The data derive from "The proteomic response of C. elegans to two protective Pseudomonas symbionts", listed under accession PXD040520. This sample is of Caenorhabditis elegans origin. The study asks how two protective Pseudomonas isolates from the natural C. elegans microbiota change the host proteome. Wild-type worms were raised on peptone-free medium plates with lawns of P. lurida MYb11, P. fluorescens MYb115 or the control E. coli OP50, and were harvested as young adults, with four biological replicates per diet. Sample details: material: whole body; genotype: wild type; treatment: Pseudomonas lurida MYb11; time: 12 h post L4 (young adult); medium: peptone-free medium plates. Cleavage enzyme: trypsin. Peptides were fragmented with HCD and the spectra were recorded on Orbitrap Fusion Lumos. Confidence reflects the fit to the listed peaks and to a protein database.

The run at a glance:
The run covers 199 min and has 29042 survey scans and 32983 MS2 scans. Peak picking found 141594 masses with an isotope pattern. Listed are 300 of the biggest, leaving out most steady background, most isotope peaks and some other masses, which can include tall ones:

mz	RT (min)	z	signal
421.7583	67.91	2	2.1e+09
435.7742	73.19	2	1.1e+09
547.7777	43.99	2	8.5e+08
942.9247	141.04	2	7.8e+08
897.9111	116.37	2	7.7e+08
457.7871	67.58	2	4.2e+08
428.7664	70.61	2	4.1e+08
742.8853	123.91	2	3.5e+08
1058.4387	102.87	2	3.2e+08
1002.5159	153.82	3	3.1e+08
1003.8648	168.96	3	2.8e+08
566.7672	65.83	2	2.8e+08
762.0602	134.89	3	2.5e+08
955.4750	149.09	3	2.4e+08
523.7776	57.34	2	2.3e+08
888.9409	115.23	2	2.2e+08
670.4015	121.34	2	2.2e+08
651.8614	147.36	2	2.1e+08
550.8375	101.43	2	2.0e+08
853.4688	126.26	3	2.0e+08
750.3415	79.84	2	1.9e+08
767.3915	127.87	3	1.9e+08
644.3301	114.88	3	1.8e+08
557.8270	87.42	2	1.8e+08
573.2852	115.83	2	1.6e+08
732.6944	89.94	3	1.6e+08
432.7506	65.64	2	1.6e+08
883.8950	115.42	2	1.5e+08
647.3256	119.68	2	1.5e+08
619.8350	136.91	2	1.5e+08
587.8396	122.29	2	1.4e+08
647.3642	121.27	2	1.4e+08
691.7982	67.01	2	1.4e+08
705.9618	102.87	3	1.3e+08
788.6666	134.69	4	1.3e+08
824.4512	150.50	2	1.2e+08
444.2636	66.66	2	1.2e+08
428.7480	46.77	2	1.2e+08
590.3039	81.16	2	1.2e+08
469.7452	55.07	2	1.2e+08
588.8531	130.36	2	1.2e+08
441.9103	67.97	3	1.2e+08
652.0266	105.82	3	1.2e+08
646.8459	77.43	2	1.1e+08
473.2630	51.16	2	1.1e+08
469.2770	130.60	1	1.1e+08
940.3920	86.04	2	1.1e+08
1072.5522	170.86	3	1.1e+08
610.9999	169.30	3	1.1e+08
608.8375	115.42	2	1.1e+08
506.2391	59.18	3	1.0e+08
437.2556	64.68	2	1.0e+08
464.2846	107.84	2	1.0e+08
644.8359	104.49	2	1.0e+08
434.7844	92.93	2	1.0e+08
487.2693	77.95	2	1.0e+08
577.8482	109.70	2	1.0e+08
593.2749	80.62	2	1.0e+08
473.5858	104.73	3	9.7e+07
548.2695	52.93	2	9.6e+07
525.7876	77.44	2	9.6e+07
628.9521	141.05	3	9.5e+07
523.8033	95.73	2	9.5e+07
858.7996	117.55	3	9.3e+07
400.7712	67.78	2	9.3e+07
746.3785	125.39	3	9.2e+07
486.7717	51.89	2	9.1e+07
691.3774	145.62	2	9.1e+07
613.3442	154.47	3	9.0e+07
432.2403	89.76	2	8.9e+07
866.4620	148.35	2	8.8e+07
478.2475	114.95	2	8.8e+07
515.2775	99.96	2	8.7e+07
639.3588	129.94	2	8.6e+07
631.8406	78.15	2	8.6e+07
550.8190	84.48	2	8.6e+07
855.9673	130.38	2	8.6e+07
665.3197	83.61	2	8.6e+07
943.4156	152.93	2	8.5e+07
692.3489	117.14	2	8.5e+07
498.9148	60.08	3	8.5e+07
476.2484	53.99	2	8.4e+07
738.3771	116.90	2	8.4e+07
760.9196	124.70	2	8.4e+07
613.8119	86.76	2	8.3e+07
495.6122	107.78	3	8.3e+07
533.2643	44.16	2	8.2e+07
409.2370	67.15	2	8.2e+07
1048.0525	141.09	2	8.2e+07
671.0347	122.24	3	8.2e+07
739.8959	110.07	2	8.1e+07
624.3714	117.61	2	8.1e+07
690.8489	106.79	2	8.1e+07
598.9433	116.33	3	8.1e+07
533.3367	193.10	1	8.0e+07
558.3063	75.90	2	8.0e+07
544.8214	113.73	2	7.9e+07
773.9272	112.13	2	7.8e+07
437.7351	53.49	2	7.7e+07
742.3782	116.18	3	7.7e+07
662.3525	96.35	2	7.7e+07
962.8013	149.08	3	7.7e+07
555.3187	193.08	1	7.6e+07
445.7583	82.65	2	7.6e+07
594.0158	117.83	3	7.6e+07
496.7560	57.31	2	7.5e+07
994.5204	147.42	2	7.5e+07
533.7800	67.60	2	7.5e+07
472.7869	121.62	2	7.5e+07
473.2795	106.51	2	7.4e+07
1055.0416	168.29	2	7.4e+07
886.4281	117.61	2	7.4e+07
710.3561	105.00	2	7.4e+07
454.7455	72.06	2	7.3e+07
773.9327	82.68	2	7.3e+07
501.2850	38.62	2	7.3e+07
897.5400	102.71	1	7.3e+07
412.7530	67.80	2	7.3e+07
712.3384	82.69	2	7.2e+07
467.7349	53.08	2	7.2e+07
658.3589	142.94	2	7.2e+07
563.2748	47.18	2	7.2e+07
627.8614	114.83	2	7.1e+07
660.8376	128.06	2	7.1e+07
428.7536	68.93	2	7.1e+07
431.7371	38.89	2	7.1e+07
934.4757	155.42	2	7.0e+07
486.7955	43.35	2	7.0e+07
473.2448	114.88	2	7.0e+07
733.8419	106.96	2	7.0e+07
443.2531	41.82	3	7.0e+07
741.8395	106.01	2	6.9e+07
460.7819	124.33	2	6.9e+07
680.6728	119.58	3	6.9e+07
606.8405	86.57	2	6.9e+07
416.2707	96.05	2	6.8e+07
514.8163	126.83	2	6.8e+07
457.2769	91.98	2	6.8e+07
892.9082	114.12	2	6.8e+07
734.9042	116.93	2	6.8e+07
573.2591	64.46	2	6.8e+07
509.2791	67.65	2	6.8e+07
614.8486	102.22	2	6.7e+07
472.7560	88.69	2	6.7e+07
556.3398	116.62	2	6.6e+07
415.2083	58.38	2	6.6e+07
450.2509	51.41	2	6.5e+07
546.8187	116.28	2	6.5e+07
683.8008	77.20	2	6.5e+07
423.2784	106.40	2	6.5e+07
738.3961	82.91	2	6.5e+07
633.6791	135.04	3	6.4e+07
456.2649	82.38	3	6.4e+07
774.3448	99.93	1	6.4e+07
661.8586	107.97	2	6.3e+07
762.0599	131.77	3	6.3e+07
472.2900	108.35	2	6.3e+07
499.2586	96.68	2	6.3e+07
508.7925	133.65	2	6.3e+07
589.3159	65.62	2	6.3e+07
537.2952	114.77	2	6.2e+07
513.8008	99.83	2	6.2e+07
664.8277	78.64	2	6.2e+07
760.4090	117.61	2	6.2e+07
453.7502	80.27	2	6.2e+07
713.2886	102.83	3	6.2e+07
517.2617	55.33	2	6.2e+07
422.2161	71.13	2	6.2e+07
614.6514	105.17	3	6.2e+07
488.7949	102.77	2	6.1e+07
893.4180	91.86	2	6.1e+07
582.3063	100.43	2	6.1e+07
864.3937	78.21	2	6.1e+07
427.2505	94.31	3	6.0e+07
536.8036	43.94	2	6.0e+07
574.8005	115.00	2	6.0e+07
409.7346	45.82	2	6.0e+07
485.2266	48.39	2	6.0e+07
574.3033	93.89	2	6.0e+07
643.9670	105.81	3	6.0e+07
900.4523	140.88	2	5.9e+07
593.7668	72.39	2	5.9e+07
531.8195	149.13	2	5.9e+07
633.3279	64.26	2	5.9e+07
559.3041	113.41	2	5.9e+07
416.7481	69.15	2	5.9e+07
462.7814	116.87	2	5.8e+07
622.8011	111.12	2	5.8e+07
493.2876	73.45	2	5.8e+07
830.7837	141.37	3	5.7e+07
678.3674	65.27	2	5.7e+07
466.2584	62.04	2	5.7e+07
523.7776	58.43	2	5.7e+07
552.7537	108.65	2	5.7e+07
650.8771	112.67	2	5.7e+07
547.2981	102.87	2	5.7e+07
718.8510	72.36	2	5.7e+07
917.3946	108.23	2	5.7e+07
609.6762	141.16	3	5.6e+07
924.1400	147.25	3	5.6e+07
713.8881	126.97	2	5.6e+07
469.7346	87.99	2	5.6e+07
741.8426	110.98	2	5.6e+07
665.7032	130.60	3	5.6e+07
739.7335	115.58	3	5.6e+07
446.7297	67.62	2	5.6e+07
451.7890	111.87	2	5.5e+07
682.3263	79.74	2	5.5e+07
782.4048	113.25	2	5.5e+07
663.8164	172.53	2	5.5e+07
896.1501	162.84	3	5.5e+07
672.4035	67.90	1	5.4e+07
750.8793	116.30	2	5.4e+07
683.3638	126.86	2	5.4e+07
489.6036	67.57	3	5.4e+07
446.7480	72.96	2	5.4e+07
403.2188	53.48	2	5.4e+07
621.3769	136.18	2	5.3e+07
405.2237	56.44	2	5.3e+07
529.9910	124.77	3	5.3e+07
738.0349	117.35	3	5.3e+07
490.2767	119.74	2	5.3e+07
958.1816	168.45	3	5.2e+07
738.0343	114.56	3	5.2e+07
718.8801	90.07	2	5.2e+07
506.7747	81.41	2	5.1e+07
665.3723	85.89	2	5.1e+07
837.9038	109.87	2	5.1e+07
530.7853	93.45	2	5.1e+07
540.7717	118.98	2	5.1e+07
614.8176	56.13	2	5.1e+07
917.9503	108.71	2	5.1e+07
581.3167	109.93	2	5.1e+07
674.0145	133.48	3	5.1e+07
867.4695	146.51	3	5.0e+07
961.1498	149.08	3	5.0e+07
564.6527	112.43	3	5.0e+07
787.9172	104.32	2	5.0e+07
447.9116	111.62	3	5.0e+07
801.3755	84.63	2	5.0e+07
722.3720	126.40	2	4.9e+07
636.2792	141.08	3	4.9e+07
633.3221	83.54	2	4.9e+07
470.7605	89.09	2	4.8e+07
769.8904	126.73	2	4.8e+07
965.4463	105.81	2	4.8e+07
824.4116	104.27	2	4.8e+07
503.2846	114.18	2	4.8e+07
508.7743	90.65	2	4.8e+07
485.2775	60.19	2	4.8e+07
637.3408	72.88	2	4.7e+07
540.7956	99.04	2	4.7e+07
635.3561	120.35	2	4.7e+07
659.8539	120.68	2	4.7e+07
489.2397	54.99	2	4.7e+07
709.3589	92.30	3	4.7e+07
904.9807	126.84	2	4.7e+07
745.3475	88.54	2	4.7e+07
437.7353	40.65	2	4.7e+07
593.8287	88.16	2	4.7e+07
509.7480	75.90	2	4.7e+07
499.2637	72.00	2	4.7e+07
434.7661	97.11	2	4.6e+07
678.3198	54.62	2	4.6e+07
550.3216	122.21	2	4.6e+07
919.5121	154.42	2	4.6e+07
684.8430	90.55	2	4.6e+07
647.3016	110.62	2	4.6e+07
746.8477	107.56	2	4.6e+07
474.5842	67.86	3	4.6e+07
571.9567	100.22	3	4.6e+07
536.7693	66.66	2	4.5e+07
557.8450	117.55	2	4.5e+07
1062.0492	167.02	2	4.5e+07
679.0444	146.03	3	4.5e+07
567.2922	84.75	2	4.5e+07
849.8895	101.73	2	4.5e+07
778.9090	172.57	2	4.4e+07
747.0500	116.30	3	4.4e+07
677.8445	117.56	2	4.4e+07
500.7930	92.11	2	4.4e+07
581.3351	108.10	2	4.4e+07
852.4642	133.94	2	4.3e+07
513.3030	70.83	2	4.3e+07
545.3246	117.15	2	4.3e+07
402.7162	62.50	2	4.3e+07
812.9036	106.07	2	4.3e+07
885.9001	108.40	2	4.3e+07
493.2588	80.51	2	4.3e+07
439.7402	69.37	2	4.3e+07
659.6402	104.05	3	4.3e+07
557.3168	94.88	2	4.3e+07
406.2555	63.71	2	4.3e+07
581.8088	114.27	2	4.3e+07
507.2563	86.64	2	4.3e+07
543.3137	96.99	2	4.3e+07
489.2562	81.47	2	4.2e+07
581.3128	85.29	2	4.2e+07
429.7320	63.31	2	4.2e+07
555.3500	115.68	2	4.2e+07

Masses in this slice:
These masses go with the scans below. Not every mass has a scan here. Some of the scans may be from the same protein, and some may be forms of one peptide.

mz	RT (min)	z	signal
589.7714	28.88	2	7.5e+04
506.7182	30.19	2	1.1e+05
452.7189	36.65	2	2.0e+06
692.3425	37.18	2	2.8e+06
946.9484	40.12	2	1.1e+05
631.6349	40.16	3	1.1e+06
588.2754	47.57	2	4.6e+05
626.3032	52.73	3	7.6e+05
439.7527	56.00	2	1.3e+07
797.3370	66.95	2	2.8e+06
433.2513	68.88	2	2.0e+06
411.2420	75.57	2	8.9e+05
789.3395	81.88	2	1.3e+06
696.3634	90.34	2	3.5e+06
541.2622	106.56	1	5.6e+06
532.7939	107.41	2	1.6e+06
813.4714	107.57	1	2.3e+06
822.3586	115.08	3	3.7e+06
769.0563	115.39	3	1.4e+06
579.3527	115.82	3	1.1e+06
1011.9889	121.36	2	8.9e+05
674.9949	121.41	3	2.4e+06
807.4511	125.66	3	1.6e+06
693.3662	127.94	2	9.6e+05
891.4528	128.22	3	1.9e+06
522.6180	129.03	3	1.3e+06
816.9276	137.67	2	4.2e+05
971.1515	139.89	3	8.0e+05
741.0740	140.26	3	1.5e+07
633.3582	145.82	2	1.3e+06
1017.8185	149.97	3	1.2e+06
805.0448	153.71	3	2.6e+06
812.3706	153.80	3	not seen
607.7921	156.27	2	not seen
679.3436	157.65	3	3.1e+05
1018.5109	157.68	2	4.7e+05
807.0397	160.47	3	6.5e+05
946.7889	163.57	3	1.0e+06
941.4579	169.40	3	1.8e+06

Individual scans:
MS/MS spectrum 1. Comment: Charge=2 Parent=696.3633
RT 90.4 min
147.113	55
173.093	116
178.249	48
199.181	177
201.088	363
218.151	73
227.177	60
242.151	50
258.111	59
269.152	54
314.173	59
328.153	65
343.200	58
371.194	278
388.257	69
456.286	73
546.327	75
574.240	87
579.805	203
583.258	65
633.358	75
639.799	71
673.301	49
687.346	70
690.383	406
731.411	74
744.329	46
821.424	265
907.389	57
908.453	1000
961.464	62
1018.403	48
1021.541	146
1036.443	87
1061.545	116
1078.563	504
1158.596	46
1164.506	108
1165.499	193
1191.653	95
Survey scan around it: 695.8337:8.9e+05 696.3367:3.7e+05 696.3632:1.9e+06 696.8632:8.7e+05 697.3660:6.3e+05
Peptide candidates: {"AEIGISMGSGTAVAK": "99%"}
Annotated peaks: {"y1": 147.113, "y2": 218.151, "y4": 388.257, "y6": 546.327, "y7": 633.358, "y8": 690.383, "y9": 821.424, "y10": 908.453, "y11": 1021.541, "y12": 1078.563, "y13": 1191.653, "b2": 201.088, "b3": 314.173, "b4": 371.194, "y12-NH3": 1061.545, "a2": 173.093, "a4": 343.200, "AVA internal": 242.151}

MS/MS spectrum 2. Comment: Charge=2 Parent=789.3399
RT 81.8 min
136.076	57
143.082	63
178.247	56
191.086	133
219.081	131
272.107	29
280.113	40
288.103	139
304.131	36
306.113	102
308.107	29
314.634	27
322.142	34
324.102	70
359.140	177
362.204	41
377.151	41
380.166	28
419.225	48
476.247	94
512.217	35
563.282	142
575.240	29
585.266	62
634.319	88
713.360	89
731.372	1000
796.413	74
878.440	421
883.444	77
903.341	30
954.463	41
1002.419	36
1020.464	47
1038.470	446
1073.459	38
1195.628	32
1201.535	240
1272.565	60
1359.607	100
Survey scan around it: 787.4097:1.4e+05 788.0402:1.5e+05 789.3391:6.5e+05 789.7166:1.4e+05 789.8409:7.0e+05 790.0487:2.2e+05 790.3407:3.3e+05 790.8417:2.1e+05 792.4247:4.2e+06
Peptide candidates: {"SMSAYC(+57.02)FPASGGSGAK": "99%"}
Annotated peaks: {"y4": 362.204, "y5": 419.225, "y6": 476.247, "y7": 563.282, "y8": 634.319, "y9": 731.372, "y10": 878.440, "y11": 1038.470, "y12": 1201.535, "y13": 1272.565, "y14": 1359.607, "b2": 219.081, "b3": 306.113, "b4": 377.151, "y9-H2O": 713.360, "y11-H2O": 1020.464, "b3-H2O": 288.103, "b4-H2O": 359.140, "a2": 191.086, "C(+57.02)F-CO internal": 280.113, "SAY-H2O internal": 304.131, "C(+57.02)F internal": 308.107, "SAY internal": 322.142, "YC(+57.02) internal": 324.102, "Imm-Y": 136.076}

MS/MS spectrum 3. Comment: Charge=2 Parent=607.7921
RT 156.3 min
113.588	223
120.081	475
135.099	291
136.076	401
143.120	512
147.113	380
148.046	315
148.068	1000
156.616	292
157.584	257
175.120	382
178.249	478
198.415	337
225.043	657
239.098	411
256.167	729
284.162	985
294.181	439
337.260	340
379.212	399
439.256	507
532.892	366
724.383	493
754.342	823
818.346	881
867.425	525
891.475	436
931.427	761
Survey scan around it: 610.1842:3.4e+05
Peptide candidates: {"(+42.01)-AGIIFDDM(+15.99)FK": "90%"}
Annotated peaks: {"y1": 147.113, "y2": 294.181, "y6": 818.346, "y7": 931.427, "b3": 284.162, "y6-CH4SO": 754.342, "y7-CH4SO": 867.425, "a3": 256.167, "Imm-F": 120.081}

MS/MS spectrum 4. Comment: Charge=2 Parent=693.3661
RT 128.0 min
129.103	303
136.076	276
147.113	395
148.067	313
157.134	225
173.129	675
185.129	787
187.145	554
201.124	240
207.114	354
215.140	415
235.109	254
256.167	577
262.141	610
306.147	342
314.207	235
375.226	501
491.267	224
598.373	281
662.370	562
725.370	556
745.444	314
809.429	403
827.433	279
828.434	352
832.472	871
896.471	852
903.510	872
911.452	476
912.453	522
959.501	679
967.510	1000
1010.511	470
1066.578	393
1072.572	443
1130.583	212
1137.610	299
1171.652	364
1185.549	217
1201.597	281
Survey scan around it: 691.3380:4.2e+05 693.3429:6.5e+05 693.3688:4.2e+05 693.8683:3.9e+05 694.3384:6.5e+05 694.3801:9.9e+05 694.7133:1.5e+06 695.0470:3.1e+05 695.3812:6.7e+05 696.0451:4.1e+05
Peptide candidates: {"LAAYASFGGLLM(+15.99)R": "99%"}
Annotated peaks: {"y6": 662.370, "y8": 896.471, "y9": 967.510, "b2": 185.129, "b3": 256.167, "y6-CH4SO": 598.373, "y7-CH4SO": 745.444, "y8-CH4SO": 832.472, "y9-CH4SO": 903.510, "y10-CH4SO": 1066.578, "y11-CH4SO": 1137.610, "a2": 157.134, "AAY internal": 306.147, "Imm-Y": 136.076}

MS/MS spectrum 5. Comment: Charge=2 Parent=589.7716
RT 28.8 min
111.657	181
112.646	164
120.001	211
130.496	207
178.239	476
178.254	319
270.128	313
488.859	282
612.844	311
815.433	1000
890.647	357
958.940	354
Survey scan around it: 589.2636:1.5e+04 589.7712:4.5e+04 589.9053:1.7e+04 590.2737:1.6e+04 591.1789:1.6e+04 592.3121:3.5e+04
Peptide candidates: {"SM(+15.99)EPADSGAAVK": "60%"}
Annotated peaks: {"y9": 815.433}

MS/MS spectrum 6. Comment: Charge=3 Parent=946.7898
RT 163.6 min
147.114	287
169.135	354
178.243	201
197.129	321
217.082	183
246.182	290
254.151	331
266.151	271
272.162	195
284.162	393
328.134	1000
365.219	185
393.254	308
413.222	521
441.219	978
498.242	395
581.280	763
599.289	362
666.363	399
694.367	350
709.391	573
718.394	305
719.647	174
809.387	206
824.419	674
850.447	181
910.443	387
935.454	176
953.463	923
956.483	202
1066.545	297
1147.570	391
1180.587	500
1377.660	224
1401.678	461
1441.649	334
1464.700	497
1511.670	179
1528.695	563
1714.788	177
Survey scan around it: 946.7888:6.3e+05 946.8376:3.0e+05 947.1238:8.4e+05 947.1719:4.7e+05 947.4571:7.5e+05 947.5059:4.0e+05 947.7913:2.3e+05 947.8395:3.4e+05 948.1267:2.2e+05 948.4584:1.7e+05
Peptide candidates: {"C(+39.99)LALGTIDTPVSVSNM(+15.99)NLEDSTQFVK": "70%"}
Annotated peaks: {"y1": 147.114, "y2": 246.182, "y3": 393.254, "y3²⁺": 197.129, "y6": 709.391, "y7": 824.419, "y8": 953.463, "y9": 1066.545, "y10": 1180.587, "y13": 1528.695, "b3": 328.134, "b4": 441.219, "b5": 498.242, "b6": 599.289, "y8-H2O": 935.454, "y13-CH4SO": 1464.700, "y13-NH3": 1511.670, "b6-H2O": 581.280, "b7-H2O": 694.367, "b8-H2O": 809.387, "b9-H2O": 910.443, "a4": 413.222, "DT internal": 217.082, "LGT-H2O internal": 254.151, "PVS-H2O internal": 266.151, "LGT internal": 272.162, "PVS internal": 284.162}

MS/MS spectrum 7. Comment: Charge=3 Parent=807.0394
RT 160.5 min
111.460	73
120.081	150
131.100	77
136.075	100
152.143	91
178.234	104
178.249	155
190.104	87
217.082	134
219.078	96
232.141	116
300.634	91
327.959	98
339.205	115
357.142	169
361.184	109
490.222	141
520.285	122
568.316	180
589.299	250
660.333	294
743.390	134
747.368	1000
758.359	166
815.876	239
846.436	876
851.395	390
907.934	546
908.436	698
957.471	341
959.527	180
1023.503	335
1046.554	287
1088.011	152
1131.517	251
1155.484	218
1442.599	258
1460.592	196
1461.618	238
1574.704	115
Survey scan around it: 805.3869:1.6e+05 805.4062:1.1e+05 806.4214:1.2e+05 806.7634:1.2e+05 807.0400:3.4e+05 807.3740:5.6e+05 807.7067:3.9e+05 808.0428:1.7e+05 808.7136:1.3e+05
Peptide candidates: {"SASEMVLADDNFASIVSAVEEGR and a sodium ion in place of a proton (+21.982 Da), position not fixed by the fragments": "90%"}
Annotated peaks: {"y2": 232.141, "y3": 361.184, "y4": 490.222, "y5": 589.299, "y6": 660.333, "y7": 747.368, "y8": 846.436, "y9": 959.527, "y10": 1046.554, "y15²⁺": 815.876, "y16²⁺": 851.395, "y17²⁺": 907.934, "y18²⁺": 957.471, "b11": 1155.484, "b14": 1460.592, "b4-H2O": 357.142, "b14-H2O": 1442.599, "SE internal": 217.082, "Imm-F": 120.081, "y17²⁺ iso1": 908.436}

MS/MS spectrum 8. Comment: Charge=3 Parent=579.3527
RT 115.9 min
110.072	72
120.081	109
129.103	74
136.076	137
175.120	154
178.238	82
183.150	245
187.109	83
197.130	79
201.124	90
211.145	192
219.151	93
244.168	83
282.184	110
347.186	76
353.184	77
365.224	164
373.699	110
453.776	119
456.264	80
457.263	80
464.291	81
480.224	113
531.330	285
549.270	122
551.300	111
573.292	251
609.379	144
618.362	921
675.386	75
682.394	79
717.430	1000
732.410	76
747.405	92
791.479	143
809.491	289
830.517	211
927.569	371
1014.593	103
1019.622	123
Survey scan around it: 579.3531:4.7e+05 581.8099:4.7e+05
Peptide candidates: {"AQKPALLSPIVSGSVLR": "99%"}
Annotated peaks: {"y1": 175.120, "y5": 531.330, "y6": 618.362, "y7": 717.430, "y8": 830.517, "y9": 927.569, "y9²⁺": 464.291, "y10": 1014.593, "b6": 609.379, "b8": 809.491, "b9²⁺": 453.776, "b10": 1019.622, "b14²⁺": 675.386, "b8-H2O": 791.479, "PI-CO internal": 183.150, "VS internal": 187.109, "LS internal": 201.124, "PI internal": 211.145, "PAL internal": 282.184}

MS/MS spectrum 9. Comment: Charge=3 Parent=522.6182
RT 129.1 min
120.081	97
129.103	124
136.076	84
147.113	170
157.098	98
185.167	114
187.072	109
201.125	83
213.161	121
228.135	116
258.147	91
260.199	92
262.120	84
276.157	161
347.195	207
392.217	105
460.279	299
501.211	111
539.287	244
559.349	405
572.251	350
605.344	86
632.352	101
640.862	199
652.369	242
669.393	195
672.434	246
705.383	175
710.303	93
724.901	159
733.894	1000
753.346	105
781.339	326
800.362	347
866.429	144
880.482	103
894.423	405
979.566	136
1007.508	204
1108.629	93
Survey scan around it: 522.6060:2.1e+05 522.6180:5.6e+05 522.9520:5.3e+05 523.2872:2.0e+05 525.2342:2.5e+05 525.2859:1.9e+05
Peptide candidates: {"VGEATETALIVLAEK, carrying a sodium ion in place of a proton (+21.982 Da) at an undetermined site": "90%"}
Annotated peaks: {"y1": 147.113, "y2": 276.157, "y3": 347.195, "y4": 460.279, "y5": 559.349, "y6": 672.434, "y10": 1108.629, "y11²⁺": 605.344, "y12²⁺": 640.862, "y13²⁺": 705.383, "y14²⁺": 733.894, "b2": 157.098, "b7": 710.303, "b8": 781.339, "b9": 894.423, "b10": 1007.508, "y12-NH3²⁺": 632.352, "a2": 129.103, "a3": 258.147, "a8": 753.346, "a9": 866.429, "IV-CO internal": 185.167, "GE internal": 187.072, "IV internal": 213.161}

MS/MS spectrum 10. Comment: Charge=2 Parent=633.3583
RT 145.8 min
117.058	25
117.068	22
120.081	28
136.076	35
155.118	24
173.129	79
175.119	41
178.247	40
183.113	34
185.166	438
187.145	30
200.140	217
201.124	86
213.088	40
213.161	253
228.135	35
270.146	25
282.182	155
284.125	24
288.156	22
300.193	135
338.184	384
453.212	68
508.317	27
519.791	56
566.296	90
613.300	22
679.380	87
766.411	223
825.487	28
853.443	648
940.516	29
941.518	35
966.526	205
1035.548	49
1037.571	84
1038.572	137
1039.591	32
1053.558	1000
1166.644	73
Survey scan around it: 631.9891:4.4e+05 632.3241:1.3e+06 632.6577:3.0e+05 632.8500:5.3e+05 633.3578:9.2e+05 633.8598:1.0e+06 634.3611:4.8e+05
Peptide candidates: {"VLSLSSLLDYR": "99%"}
Annotated peaks: {"y1": 175.119, "y2": 338.184, "y3": 453.212, "y4": 566.296, "y5": 679.380, "y6": 766.411, "y7": 853.443, "y8": 966.526, "y9": 1053.558, "y10": 1166.644, "b2": 213.161, "b3": 300.193, "y9-H2O": 1035.548, "b3-H2O": 282.182, "a2": 185.166, "LS-CO internal": 173.129, "LS-H2O internal": 183.113, "LS internal": 201.124, "SLS-H2O internal": 270.146, "SLS internal": 288.156, "Imm-Y": 136.076}

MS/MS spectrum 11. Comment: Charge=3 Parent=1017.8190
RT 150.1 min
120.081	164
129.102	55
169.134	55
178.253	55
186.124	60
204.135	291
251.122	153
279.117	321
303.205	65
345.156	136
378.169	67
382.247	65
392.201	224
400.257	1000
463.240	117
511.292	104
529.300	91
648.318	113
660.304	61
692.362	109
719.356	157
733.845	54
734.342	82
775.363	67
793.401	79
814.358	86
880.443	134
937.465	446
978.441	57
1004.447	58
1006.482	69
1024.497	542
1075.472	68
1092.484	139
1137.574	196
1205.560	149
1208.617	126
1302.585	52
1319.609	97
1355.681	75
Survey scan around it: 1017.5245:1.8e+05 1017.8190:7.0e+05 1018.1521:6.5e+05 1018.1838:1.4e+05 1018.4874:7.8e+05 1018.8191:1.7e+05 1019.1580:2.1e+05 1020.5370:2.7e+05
Peptide candidates: {"MFIAGQASGDNINFTEFAISGSTYEPVGK": "99%"}
Annotated peaks: {"y2": 204.135, "y3": 303.205, "y4": 400.257, "y5": 529.300, "y6": 692.362, "y8": 880.443, "y9": 937.465, "y10": 1024.497, "y11": 1137.574, "y12": 1208.617, "y13": 1355.681, "b2": 279.117, "b3": 392.201, "b4": 463.240, "b6": 648.318, "b7": 719.356, "b10": 978.441, "b11": 1092.484, "b12": 1205.560, "b13": 1319.609, "y1-H2O": 129.102, "y2-H2O": 186.124, "y4-H2O": 382.247, "y5-H2O": 511.292, "y10-H2O": 1006.482, "b13-NH3": 1302.585, "a2": 251.122, "FTE internal": 378.169, "Imm-F": 120.081}

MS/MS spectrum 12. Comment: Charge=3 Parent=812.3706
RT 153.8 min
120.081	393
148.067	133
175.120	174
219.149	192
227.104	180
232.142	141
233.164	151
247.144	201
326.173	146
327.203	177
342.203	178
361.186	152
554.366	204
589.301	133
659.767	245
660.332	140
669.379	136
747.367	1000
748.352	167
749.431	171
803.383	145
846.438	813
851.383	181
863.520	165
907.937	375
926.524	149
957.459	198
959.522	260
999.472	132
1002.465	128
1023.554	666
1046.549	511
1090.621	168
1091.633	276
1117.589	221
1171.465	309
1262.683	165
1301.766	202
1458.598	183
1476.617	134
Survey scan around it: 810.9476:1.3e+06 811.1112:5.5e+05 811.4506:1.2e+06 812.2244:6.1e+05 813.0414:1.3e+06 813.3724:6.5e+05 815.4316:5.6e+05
Compared with scan 7, this peptide measures about 15.99 Da heavier. The peaks in common include scan 7's y3, y5, y6, y7, y8, y9, y10 and y17²⁺. Shifted by that mass: that scan's b11 to 1171.465, b14 to 1476.617.
Peptide candidates: {"SASEM(+15.99)VLADDNFASIVSAVEEGR plus a sodium ion in place of a proton (+21.982 Da), site not determined": "90%"}
Annotated peaks: {"y1": 175.120, "y2": 232.142, "y3": 361.186, "y5": 589.301, "y6": 660.332, "y7": 747.367, "y8": 846.438, "y9": 959.522, "y10": 1046.549, "y11": 1117.589, "y17²⁺": 907.937, "b11": 1171.465, "b14": 1476.617, "b14-H2O": 1458.598, "Imm-F": 120.081}

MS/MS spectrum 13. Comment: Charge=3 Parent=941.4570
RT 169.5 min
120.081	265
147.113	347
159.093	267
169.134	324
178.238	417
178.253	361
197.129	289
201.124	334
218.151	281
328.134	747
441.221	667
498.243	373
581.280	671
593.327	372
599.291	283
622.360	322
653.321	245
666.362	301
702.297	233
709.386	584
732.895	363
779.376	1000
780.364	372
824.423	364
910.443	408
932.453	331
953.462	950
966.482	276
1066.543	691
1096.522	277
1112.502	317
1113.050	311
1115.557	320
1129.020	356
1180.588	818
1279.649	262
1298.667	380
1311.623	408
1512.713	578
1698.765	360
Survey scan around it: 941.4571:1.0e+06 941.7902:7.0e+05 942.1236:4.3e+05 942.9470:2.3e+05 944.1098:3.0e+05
Peptide candidates: {"C(+39.99)LALGTIDTPVSVSNMNLEDSTQFVK": "70%"}
Annotated peaks: {"y1": 147.113, "y3²⁺": 197.129, "y5": 622.360, "y6": 709.386, "y7": 824.423, "y8": 953.462, "y9": 1066.543, "y10": 1180.588, "y11": 1311.623, "y13": 1512.713, "b3": 328.134, "b4": 441.221, "b5": 498.243, "b6": 599.291, "b6-H2O": 581.280, "b9-H2O": 910.443, "Imm-F": 120.081}

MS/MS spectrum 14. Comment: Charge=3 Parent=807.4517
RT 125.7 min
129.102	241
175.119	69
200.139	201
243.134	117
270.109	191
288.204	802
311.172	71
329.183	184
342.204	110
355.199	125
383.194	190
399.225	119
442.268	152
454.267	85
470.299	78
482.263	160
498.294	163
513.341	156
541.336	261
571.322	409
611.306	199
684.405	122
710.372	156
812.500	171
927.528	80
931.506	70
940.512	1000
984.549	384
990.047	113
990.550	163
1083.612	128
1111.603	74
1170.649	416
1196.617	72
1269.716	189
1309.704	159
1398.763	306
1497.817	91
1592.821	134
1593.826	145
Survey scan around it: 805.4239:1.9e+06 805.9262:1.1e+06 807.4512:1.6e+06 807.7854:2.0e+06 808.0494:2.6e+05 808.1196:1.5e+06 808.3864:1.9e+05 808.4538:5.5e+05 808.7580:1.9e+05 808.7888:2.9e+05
Peptide candidates: {"AKELVPGDLVEVSVGDKIPADLR": "99%"}
Annotated peaks: {"y1": 175.119, "y2": 288.204, "y5": 571.322, "y6": 684.405, "y7": 812.500, "y8": 927.528, "y9": 984.549, "y10": 1083.612, "y11": 1170.649, "y12": 1269.716, "y13": 1398.763, "y14": 1497.817, "y18²⁺": 940.512, "y19²⁺": 990.047, "b2": 200.139, "b3": 329.183, "b4": 442.268, "b5": 541.336, "y18-H2O²⁺": 931.506, "b3-H2O": 311.172, "a5": 513.341, "EL internal": 243.134, "PGD internal": 270.109, "ELV internal": 342.204, "PGDL internal": 383.194, "DKIP internal": 454.267, "KELV internal": 470.299, "PGDLV internal": 482.263, "PGDLVE internal": 611.306, "y19²⁺ iso1": 990.550}

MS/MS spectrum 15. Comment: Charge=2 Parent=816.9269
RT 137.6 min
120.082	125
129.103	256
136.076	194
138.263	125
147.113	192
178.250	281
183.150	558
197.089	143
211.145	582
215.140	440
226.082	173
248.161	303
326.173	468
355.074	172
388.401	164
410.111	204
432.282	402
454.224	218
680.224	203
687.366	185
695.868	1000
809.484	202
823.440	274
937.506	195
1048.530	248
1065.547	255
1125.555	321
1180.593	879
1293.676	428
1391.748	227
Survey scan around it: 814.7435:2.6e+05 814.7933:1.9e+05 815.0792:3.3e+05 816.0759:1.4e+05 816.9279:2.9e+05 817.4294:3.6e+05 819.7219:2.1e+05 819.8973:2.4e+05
Peptide candidates: {"ELPLDQNYIDALTK": "99%"}
Annotated peaks: {"y1": 147.113, "y2": 248.161, "y4": 432.282, "y8": 937.506, "y9": 1065.547, "y10": 1180.593, "y11": 1293.676, "y12²⁺": 695.868, "y1-H2O": 129.103, "y9-NH3": 1048.530, "a2": 215.140, "LP-CO internal": 183.150, "LP internal": 211.145, "PLD internal": 326.173, "Imm-Y": 136.076}

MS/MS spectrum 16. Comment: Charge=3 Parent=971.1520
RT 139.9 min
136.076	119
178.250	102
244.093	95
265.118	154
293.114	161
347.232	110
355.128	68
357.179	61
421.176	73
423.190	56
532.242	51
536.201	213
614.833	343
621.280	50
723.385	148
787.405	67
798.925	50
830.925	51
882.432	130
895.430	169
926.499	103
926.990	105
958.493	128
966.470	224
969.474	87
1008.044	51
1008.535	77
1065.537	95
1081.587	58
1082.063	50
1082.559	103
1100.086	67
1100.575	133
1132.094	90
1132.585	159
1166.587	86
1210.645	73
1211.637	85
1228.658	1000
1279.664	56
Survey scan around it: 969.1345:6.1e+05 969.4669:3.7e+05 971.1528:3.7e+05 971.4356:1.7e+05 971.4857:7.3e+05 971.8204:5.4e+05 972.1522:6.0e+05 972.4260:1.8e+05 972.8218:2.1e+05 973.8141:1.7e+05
Peptide candidates: {"YEQDITFVGVVGM(+15.99)LDPPRTEVSDSIK": "90%"}
Annotated peaks: {"y3": 347.232, "y11": 1228.658, "y11²⁺": 614.833, "y15²⁺": 830.925, "y18²⁺": 958.493, "y19²⁺": 1008.044, "y20²⁺": 1081.587, "y21²⁺": 1132.094, "b2": 293.114, "b3": 421.176, "b4": 536.201, "y11-H2O": 1210.645, "y11-NH3": 1211.637, "y15-CH4SO²⁺": 798.925, "y18-CH4SO²⁺": 926.499, "y21-CH4SO²⁺": 1100.086, "a2": 265.118, "QD internal": 244.093, "QDI internal": 357.179, "Imm-Y": 136.076}

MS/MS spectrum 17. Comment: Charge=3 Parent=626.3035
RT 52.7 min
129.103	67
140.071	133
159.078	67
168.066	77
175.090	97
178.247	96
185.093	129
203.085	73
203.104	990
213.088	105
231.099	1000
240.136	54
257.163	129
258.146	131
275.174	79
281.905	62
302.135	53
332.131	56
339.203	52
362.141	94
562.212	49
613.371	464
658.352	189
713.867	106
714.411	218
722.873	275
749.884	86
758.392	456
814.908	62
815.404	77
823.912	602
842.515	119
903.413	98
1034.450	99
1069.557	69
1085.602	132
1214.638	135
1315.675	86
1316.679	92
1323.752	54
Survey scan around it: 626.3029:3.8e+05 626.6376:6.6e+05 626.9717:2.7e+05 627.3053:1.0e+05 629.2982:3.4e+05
Peptide candidates: {"TEMAETENEKTPLQQK": "99%"}
Annotated peaks: {"y2": 275.174, "y5": 613.371, "y7": 842.515, "y9": 1085.602, "y10": 1214.638, "y11²⁺": 658.352, "y12²⁺": 722.873, "y13²⁺": 758.392, "y14²⁺": 823.912, "b2": 231.099, "b3": 362.141, "y1-H2O": 129.103, "y2-H2O": 257.163, "y2-NH3": 258.146, "y12-H2O²⁺": 713.867, "y13-NH3²⁺": 749.884, "y14-H2O²⁺": 814.908, "y14-NH3²⁺": 815.404, "b2-H2O": 213.088, "a2": 203.104, "MA-CO internal": 175.090, "MA internal": 203.085, "AET internal": 302.135, "EMA internal": 332.131, "PLQ internal": 339.203}

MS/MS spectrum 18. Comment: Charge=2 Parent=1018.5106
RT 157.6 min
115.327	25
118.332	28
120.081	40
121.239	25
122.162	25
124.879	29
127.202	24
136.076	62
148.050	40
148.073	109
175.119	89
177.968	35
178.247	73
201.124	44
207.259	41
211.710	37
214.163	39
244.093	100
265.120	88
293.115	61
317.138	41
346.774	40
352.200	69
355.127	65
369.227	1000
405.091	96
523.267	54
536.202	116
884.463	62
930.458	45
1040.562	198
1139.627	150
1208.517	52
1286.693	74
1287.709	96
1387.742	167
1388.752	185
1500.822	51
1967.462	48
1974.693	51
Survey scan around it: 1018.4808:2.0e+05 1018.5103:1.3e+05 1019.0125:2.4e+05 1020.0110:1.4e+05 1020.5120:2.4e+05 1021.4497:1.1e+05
Peptide candidates: {"YEQDITFVGVVGMLDPPR": "99%"}
Annotated peaks: {"y1": 175.119, "y3": 369.227, "y8": 884.463, "y10": 1040.562, "y11": 1139.627, "y12": 1286.693, "y13": 1387.742, "y14": 1500.822, "b2": 293.115, "b4": 536.202, "y3-NH3": 352.200, "a2": 265.120, "QD internal": 244.093, "Imm-F": 120.081, "Imm-Y": 136.076, "y13 iso1": 1388.752}

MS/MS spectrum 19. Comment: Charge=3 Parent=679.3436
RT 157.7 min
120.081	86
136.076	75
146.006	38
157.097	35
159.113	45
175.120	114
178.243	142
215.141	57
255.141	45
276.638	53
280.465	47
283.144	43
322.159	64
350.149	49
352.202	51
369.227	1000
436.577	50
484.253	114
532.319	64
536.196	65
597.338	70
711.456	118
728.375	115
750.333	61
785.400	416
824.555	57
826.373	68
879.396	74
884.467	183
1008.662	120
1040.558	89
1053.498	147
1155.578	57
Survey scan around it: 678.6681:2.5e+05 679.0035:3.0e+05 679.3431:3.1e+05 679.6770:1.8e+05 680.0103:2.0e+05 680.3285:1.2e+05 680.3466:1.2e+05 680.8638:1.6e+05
Same neutral mass as scan 18, at another charge and at about the same time. Shared peaks include scan 18's b4, y1, y3, y8 and y10.
Peptide candidates: {"YEQDITFVGVVGMLDPPR": "99%"}
Annotated peaks: {"y1": 175.120, "y3": 369.227, "y4": 484.253, "y5": 597.338, "y6": 728.375, "y7": 785.400, "y8": 884.467, "y10": 1040.558, "b4": 536.196, "b6": 750.333, "b9": 1053.498, "y2-NH3": 255.141, "y3-NH3": 352.202, "b7-H2O": 879.396, "VG internal": 157.097, "IT internal": 215.141, "Imm-F": 120.081, "Imm-Y": 136.076}

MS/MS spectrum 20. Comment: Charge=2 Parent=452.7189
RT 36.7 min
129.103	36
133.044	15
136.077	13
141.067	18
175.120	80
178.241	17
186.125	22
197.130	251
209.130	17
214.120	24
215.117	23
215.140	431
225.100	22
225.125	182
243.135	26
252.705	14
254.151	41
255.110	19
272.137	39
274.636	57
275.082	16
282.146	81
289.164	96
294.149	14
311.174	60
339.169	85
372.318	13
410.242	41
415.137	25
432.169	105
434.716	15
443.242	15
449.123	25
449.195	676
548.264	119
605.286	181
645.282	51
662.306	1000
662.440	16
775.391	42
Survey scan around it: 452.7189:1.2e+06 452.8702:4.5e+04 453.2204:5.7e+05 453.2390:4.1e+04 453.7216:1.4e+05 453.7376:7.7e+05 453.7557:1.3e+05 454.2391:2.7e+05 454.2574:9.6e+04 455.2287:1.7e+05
Peptide candidates: {"ELGGVC(+57.02)NR": "99%"}
Annotated peaks: {"y1": 175.120, "y2": 289.164, "y3": 449.195, "y4": 548.264, "y4²⁺": 274.636, "y5": 605.286, "y6": 662.306, "y7": 775.391, "b2": 243.135, "y2-NH3": 272.137, "y3-NH3": 432.169, "y6-NH3": 645.282, "b2-H2O": 225.125, "b3-H2O": 282.146, "b4-H2O": 339.169, "a2": 215.140, "GGV internal": 214.120, "C(+57.02)N internal": 275.082, "Imm-C(cam)": 133.044}

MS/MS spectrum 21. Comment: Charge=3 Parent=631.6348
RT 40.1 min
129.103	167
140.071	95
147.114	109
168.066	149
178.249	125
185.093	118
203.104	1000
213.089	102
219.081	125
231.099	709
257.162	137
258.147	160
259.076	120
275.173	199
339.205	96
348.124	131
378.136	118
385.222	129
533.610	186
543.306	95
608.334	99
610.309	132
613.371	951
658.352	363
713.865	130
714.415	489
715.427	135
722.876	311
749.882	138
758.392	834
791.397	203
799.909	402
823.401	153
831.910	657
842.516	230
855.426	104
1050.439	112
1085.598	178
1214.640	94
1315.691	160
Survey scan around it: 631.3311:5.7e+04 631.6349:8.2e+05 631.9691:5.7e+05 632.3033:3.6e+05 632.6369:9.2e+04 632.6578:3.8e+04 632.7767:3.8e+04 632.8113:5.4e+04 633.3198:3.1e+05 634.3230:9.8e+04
Relative to scan 17, this peptide measures about 15.99 Da heavier. The peaks in common include that scan's y2, y5, y7, y9, y10, y11²⁺, y12²⁺ and y13²⁺. Shifted by that mass, divided by the ion's charge: scan 17's b3 to 378.136, y14²⁺ to 831.910.
Peptide candidates: {"TEM(+15.99)AETENEKTPLQQK": "99%"}
Annotated peaks: {"y1": 147.114, "y2": 275.173, "y5": 613.371, "y6": 714.415, "y7": 842.516, "y9": 1085.598, "y9²⁺": 543.306, "y10": 1214.640, "y11": 1315.691, "y11²⁺": 658.352, "y12²⁺": 722.876, "y13²⁺": 758.392, "y14²⁺": 831.910, "b2": 231.099, "b3": 378.136, "y1-H2O": 129.103, "y2-H2O": 257.162, "y2-NH3": 258.147, "y3-H2O": 385.222, "y12-H2O²⁺": 713.865, "y13-NH3²⁺": 749.882, "y14-CH4SO²⁺": 799.909, "y14-NH3²⁺": 823.401, "b2-H2O": 213.089, "a2": 203.104, "precursor-CH4SO³⁺": 610.309, "M(+15.99)A internal": 219.081, "PLQ internal": 339.205, "EM(+15.99)A internal": 348.124}

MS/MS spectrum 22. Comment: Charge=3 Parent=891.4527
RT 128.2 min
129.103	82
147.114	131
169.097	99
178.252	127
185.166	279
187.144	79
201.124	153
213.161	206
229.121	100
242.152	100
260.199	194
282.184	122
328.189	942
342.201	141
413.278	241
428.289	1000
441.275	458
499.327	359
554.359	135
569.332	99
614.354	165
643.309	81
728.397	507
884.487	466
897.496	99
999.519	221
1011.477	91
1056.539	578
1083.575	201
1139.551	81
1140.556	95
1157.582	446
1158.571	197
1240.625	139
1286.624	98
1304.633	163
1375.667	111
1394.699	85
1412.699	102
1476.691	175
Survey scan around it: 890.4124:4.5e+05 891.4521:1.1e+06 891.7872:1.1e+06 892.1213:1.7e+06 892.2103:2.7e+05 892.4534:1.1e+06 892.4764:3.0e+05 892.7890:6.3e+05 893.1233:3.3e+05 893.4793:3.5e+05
Peptide candidates: {"IVDILQSQGEITAM(+15.99)TGDGVNDAPALK": "99%"}
Annotated peaks: {"y1": 147.114, "y2": 260.199, "y4": 428.289, "y5": 499.327, "y6": 614.354, "y7": 728.397, "y9": 884.487, "y10": 999.519, "y11": 1056.539, "y12": 1157.582, "y13": 1304.633, "y14": 1375.667, "b2": 213.161, "b3": 328.189, "b4": 441.275, "b5": 554.359, "b10": 1083.575, "y1-H2O": 129.103, "y12-NH3": 1140.556, "y13-CH4SO": 1240.625, "y13-H2O": 1286.624, "a2": 185.166, "a4": 413.278, "AP internal": 169.097, "DI-CO internal": 201.124, "DI internal": 229.121, "LQ internal": 242.152, "PAL internal": 282.184}

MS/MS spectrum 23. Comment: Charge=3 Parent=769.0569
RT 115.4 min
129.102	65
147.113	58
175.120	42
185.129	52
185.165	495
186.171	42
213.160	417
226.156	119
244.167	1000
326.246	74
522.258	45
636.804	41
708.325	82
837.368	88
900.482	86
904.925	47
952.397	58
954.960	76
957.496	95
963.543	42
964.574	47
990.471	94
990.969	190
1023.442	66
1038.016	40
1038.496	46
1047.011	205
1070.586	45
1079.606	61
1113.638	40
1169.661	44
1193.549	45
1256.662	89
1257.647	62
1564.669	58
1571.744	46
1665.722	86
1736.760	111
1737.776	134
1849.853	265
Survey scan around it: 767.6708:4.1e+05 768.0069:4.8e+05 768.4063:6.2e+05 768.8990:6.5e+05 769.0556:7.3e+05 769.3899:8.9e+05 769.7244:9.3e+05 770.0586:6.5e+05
Peptide candidates: {"LVLATTLREDGLADEGEYDPK": "99%"}
Annotated peaks: {"y1": 147.113, "y2": 244.167, "y4": 522.258, "y6": 708.325, "y7": 837.368, "y8": 952.397, "y9": 1023.442, "y11": 1193.549, "y17²⁺": 954.960, "y18²⁺": 990.471, "y19²⁺": 1047.011, "b2": 213.160, "b3": 326.246, "b11": 1169.661, "y1-H2O": 129.102, "y2-H2O": 226.156, "y19-H2O²⁺": 1038.016, "y19-NH3²⁺": 1038.496, "a2": 185.165, "LA internal": 185.129, "a2 iso1": 186.171, "y18²⁺ iso1": 990.969}

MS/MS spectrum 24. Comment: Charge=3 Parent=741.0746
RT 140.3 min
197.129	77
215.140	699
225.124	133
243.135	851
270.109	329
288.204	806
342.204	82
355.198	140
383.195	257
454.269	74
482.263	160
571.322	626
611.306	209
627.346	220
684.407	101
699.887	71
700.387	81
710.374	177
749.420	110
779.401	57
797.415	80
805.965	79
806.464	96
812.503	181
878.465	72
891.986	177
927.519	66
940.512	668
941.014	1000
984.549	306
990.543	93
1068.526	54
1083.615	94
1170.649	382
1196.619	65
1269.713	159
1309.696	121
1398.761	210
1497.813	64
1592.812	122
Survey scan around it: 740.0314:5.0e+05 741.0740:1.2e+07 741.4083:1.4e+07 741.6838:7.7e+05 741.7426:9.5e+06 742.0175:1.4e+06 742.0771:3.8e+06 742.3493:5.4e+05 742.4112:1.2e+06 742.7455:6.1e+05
Compared with scan 14, this peptide measures about 199.13 Da lighter. The peaks in common include scan 14's y6, y7, y9, y10, y11, y12, y13 and y18²⁺. Moved by the same mass: scan 14's b4 to 243.135 (b2 here), b5 to 342.204 (b3 here).
Peptide candidates: {"ELVPGDLVEVSVGDKIPADLR": "99%"}
Annotated peaks: {"y2": 288.204, "y5": 571.322, "y6": 684.407, "y7": 812.503, "y9": 984.549, "y10": 1083.615, "y11": 1170.649, "y12": 1269.713, "y13": 1398.761, "y13²⁺": 699.887, "y14²⁺": 749.420, "y15²⁺": 805.965, "y17²⁺": 891.986, "y18²⁺": 940.512, "y18³⁺": 627.346, "b2": 243.135, "b3": 342.204, "b6": 611.306, "b2-H2O": 225.124, "a2": 215.140, "VP internal": 197.129, "PGD internal": 270.109, "PGDL internal": 383.195, "DKIP internal": 454.269, "PGDLV internal": 482.263, "y13²⁺ iso1": 700.387, "y15²⁺ iso1": 806.464, "y18²⁺ iso1": 941.014}

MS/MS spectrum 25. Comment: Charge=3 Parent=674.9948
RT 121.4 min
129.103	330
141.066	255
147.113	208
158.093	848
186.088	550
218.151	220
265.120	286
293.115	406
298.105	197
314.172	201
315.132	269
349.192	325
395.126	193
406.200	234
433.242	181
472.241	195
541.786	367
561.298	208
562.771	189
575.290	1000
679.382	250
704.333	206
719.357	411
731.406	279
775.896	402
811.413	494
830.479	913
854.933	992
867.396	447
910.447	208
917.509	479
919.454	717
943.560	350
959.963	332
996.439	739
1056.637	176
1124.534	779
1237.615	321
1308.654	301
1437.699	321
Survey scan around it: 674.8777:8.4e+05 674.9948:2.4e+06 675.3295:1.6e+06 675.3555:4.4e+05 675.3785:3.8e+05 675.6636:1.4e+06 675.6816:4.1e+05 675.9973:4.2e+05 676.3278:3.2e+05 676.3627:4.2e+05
Peptide candidates: {"NAESAIEALKEYEPEMAK": "99%"}
Annotated peaks: {"y1": 147.113, "y2": 218.151, "y3": 349.192, "y5": 575.290, "y6": 704.333, "y7": 867.396, "y8": 996.439, "y9": 1124.534, "y9²⁺": 562.771, "y10": 1237.615, "y11": 1308.654, "y12": 1437.699, "y12²⁺": 719.357, "y13²⁺": 775.896, "y14²⁺": 811.413, "y15²⁺": 854.933, "y16²⁺": 919.454, "b2": 186.088, "b3": 315.132, "y1-H2O": 129.103, "y16-H2O²⁺": 910.447, "b3-NH3": 298.105, "a2": 158.093, "EY-CO internal": 265.120, "EY internal": 293.115, "AIE internal": 314.172}

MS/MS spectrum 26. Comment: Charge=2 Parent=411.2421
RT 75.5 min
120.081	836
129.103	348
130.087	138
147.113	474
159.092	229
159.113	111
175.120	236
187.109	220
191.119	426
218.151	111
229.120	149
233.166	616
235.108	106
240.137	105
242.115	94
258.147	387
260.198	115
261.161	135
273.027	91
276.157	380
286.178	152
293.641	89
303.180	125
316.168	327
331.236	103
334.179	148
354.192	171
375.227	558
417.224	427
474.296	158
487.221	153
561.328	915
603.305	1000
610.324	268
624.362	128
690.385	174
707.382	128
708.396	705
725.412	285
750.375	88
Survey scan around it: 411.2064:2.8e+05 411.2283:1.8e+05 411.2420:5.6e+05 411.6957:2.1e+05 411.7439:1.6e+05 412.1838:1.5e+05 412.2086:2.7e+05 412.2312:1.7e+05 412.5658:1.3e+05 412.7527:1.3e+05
Peptide candidates: {"IFSVVEK": "99%"}
Annotated peaks: {"y1": 147.113, "y2": 276.157, "y3": 375.227, "y4": 474.296, "y5": 561.328, "y6": 708.396, "b2": 261.161, "y1-H2O": 129.103, "y1-NH3": 130.087, "y2-H2O": 258.147, "y6-H2O": 690.385, "a2": 233.166, "SV-CO internal": 159.113, "SV internal": 187.109, "VE internal": 229.120, "FS internal": 235.108, "SVV internal": 286.178, "FSV-H2O internal": 316.168, "FSV internal": 334.179, "Imm-F": 120.081}

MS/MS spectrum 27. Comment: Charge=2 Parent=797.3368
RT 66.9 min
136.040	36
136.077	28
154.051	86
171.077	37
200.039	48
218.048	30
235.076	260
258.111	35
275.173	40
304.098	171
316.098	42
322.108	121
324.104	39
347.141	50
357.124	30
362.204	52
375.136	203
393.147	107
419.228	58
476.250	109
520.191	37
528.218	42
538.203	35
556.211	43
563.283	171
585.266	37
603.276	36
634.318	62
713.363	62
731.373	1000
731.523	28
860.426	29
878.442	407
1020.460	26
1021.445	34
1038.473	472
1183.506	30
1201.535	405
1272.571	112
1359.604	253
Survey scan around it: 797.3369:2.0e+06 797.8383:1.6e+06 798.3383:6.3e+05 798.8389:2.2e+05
Relative to scan 2, the neutral mass is about 15.99 Da heavier. The peaks in common include that scan's y7, y8, y9, y10, y11, y12, y13 and y14. Moved by the same mass: that scan's b2 to 235.076, b3 to 322.108, b4 to 393.147.
Peptide candidates: {"SM(+15.99)SAYC(+57.02)FPASGGSGAK": "99%"}
Annotated peaks: {"y3": 275.173, "y4": 362.204, "y5": 419.228, "y6": 476.250, "y7": 563.283, "y8": 634.318, "y9": 731.373, "y10": 878.442, "y11": 1038.473, "y12": 1201.535, "y13": 1272.571, "y14": 1359.604, "b2": 235.076, "b3": 322.108, "b4": 393.147, "b5": 556.211, "y9-H2O": 713.363, "y10-H2O": 860.426, "y11-H2O": 1020.460, "y11-NH3": 1021.445, "b2-CH4SO": 171.077, "b3-CH4SO": 258.111, "b3-H2O": 304.098, "b4-H2O": 375.136, "b5-H2O": 538.203, "a5": 528.218, "YC(+57.02) internal": 324.104, "Imm-Y": 136.077}

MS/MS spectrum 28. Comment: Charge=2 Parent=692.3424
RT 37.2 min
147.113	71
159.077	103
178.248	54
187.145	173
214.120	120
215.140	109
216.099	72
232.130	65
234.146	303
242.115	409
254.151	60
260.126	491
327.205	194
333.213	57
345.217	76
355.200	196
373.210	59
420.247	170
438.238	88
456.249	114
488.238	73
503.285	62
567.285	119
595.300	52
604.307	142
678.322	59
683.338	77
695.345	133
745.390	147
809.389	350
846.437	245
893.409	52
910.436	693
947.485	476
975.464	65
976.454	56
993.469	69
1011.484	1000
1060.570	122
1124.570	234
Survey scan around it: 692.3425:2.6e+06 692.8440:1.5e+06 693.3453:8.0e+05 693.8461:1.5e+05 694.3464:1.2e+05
Peptide candidates: {"TGTLTTNQM(+15.99)SVSK": "99%"}
Annotated peaks: {"y1": 147.113, "y2": 234.146, "y3": 333.213, "y4": 420.247, "y5": 567.285, "y6": 695.345, "y7": 809.389, "y8": 910.436, "y9": 1011.484, "y10": 1124.570, "b2": 159.077, "b3": 260.126, "b4": 373.210, "y5-CH4SO": 503.285, "y6-NH3": 678.322, "y7-CH4SO": 745.390, "y8-CH4SO": 846.437, "y8-NH3": 893.409, "y9-CH4SO": 947.485, "y9-H2O": 993.469, "y10-CH4SO": 1060.570, "y11-H2O²⁺": 604.307, "b3-H2O": 242.115, "b4-H2O": 355.200, "b5-H2O": 456.249, "a3": 232.130, "a4": 345.217, "precursor-H2O²⁺": 683.338, "TL-CO internal": 187.145, "TL internal": 215.140, "TN internal": 216.099}

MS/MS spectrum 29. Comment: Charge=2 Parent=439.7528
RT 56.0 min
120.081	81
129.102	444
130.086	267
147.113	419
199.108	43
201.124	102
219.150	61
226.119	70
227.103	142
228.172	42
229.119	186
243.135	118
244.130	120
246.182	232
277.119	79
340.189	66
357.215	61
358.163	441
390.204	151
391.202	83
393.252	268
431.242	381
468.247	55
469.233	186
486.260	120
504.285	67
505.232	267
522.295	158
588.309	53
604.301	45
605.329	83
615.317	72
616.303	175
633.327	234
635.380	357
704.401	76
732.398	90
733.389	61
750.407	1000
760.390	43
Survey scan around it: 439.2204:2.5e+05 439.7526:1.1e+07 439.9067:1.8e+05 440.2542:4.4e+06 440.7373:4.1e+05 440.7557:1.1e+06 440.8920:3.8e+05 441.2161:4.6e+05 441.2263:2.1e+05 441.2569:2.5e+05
Peptide candidates: {"KDLEFVK": "90%"}
Annotated peaks: {"y1": 147.113, "y2": 246.182, "y3": 393.252, "y4": 522.295, "y5": 635.380, "y6": 750.407, "b2": 244.130, "b3": 357.215, "b4": 486.260, "b5": 633.327, "b6": 732.398, "y1-H2O": 129.102, "y1-NH3": 130.086, "y2-H2O": 228.172, "y4-H2O": 504.285, "b2-H2O": 226.119, "b2-NH3": 227.103, "b3-NH3": 340.189, "b4-H2O": 468.247, "b4-NH3": 469.233, "b5-H2O": 615.317, "b5-NH3": 616.303, "a5": 605.329, "a6": 704.401, "precursor-NH3²⁺": 431.242, "DL-CO internal": 201.124, "DL internal": 229.119, "LE internal": 243.135, "EF internal": 277.119, "DLE internal": 358.163, "LEF internal": 390.204, "DLEF internal": 505.232, "Imm-F": 120.081}

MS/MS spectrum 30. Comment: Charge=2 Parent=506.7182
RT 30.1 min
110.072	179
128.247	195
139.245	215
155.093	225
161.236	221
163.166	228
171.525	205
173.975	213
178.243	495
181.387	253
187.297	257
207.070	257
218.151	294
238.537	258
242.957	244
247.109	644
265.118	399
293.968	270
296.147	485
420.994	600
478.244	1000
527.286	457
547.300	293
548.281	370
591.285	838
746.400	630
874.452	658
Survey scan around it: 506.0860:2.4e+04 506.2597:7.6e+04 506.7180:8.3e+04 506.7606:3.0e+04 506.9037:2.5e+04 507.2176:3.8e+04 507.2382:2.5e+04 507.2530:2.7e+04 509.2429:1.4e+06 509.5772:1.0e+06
Peptide candidates: {"EYEPEM(+15.99)AK": "90%"}
Annotated peaks: {"y2": 218.151, "y5": 591.285, "y5²⁺": 296.147, "y5-CH4SO": 527.286, "a2": 265.118}

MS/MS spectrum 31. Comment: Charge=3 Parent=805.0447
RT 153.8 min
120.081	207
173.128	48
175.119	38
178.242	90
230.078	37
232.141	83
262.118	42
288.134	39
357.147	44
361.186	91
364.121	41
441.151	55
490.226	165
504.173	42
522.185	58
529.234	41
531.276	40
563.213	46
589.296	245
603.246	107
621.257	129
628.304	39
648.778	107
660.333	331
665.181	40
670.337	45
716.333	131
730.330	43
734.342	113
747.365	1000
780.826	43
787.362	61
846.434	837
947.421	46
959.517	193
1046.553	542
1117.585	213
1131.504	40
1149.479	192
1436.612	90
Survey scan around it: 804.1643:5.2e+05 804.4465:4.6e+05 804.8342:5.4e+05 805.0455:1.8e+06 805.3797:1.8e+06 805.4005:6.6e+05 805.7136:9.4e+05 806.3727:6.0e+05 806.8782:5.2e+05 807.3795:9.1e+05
Compared with scan 12, this peptide measures about 21.98 Da lighter. Recurring here: scan 12's y3, y5, y6, y7, y8, y9, y10 and y11. Moved by the same mass: that scan's b11 to 1149.479.
Peptide candidates: {"SASEM(+15.99)VLADDNFASIVSAVEEGR": "99%"}
Annotated peaks: {"y1": 175.119, "y2": 232.141, "y3": 361.186, "y4": 490.226, "y5": 589.296, "y6": 660.333, "y7": 747.365, "y8": 846.434, "y9": 959.517, "y10": 1046.553, "y11": 1117.585, "b5": 522.185, "b6": 621.257, "b7": 734.342, "b11": 1149.479, "b5-H2O": 504.173, "b6-H2O": 603.246, "b7-H2O": 716.333, "b8-H2O": 787.362, "b14-H2O": 1436.612, "DN internal": 230.078, "NF internal": 262.118, "SEM(+15.99) internal": 364.121, "Imm-F": 120.081}

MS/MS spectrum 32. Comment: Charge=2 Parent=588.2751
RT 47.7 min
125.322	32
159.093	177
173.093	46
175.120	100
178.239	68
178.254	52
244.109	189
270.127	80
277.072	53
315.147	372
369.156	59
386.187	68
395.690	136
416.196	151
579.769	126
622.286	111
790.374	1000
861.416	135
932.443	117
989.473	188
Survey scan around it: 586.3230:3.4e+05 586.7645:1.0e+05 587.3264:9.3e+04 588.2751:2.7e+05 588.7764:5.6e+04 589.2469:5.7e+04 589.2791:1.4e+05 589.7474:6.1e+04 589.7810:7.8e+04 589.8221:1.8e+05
Peptide candidates: {"WGAAPASGTSDR": "99%"}
Annotated peaks: {"y1": 175.120, "y6": 622.286, "y8": 790.374, "y8²⁺": 395.690, "y9": 861.416, "y10": 932.443, "y11": 989.473, "b2": 244.109, "b3": 315.147, "b4": 386.187, "precursor-NH3²⁺": 579.769, "Imm-W": 159.093}

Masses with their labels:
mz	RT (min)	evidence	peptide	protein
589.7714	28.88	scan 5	SM(+15.99)EPADSGAAVK (uncertain)	ccar-1, if the peptide is right
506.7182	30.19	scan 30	EYEPEM(+15.99)AK	sca-1
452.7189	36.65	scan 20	ELGGVC(+57.02)NR	sca-1
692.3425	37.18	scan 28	TGTLTTNQM(+15.99)SVSK	sca-1
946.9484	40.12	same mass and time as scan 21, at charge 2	TEM(+15.99)AETENEKTPLQQK	sca-1
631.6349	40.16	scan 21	TEM(+15.99)AETENEKTPLQQK	sca-1
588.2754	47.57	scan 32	WGAAPASGTSDR	ccar-1
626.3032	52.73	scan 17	TEMAETENEKTPLQQK	sca-1
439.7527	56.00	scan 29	KDLEFVK	-
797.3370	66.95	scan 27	SM(+15.99)SAYC(+57.02)FPASGGSGAK	sca-1
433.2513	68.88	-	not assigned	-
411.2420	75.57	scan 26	IFSVVEK	ccar-1
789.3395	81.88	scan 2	SMSAYC(+57.02)FPASGGSGAK	sca-1
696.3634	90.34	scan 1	AEIGISMGSGTAVAK	sca-1
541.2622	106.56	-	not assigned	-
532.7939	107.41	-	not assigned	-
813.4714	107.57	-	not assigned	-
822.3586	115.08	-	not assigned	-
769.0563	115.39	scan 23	LVLATTLREDGLADEGEYDPK	rpb-8
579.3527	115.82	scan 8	AQKPALLSPIVSGSVLR	ccar-1
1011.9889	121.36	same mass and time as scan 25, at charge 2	NAESAIEALKEYEPEMAK	sca-1
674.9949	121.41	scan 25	NAESAIEALKEYEPEMAK	sca-1
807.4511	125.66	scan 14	AKELVPGDLVEVSVGDKIPADLR	sca-1
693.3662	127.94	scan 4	LAAYASFGGLLM(+15.99)R	rpb-8
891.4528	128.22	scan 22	IVDILQSQGEITAM(+15.99)TGDGVNDAPALK	sca-1
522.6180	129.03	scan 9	VGEATETALIVLAEK plus a sodium ion in place of a proton (+21.982 Da), site not determined	sca-1
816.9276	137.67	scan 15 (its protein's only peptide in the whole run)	ELPLDQNYIDALTK	mrps-15 (rests on one peptide)
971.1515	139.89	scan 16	YEQDITFVGVVGM(+15.99)LDPPRTEVSDSIK	sca-1
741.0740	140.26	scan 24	ELVPGDLVEVSVGDKIPADLR	sca-1
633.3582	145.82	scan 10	VLSLSSLLDYR	ccar-1
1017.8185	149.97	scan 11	MFIAGQASGDNINFTEFAISGSTYEPVGK	sca-1
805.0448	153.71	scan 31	SASEM(+15.99)VLADDNFASIVSAVEEGR	sca-1
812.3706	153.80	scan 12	SASEM(+15.99)VLADDNFASIVSAVEEGR plus a sodium ion in place of a proton (+21.982 Da), site not determined	sca-1
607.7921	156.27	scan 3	(+42.01)-AGIIFDDM(+15.99)FK	rpb-8
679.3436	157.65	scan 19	YEQDITFVGVVGMLDPPR	sca-1
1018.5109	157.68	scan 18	YEQDITFVGVVGMLDPPR	sca-1
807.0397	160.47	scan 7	SASEMVLADDNFASIVSAVEEGR + a sodium ion in place of a proton (+21.982 Da) (site open)	sca-1
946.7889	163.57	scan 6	C(+39.99)LALGTIDTPVSVSNM(+15.99)NLEDSTQFVK (uncertain)	sca-1, if the peptide is right
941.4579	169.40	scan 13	C(+39.99)LALGTIDTPVSVSNMNLEDSTQFVK (uncertain)	sca-1, if the peptide is right

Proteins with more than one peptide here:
- Scans 1, 2, 7, 9, 11, 12, 14, 16, 17, 18, 19, 20, 21, 22, 24, 25, 27, 28, 30 and 31: 15 peptides of Calcium-transporting ATPase (sca-1, G5EEK8). These scans cover residues 113-130, 144-166, 239-254, 355-396, 441-455, 470-477, 497-512, 588-613, 688-713 and 715-752 of its 1059 residues. Scans 6 and 13 may belong here too.
- Scans 3, 4 and 23: 3 peptides of Probable DNA-directed RNA polymerases I, II, and III subunit RPABC3 (rpb-8, Q19826). These scans cover residues 2-11, 58-78 and 110-122 of its 148 residues.
- Scans 8, 10, 26 and 32: 4 peptides of SAP domain-containing ribonucleoprotein (ccar-1, A0A0S4XR43). These scans cover residues 193-204, 324-340, 797-807 and 1131-1137 of its 1215 residues. Scan 5 may belong here too.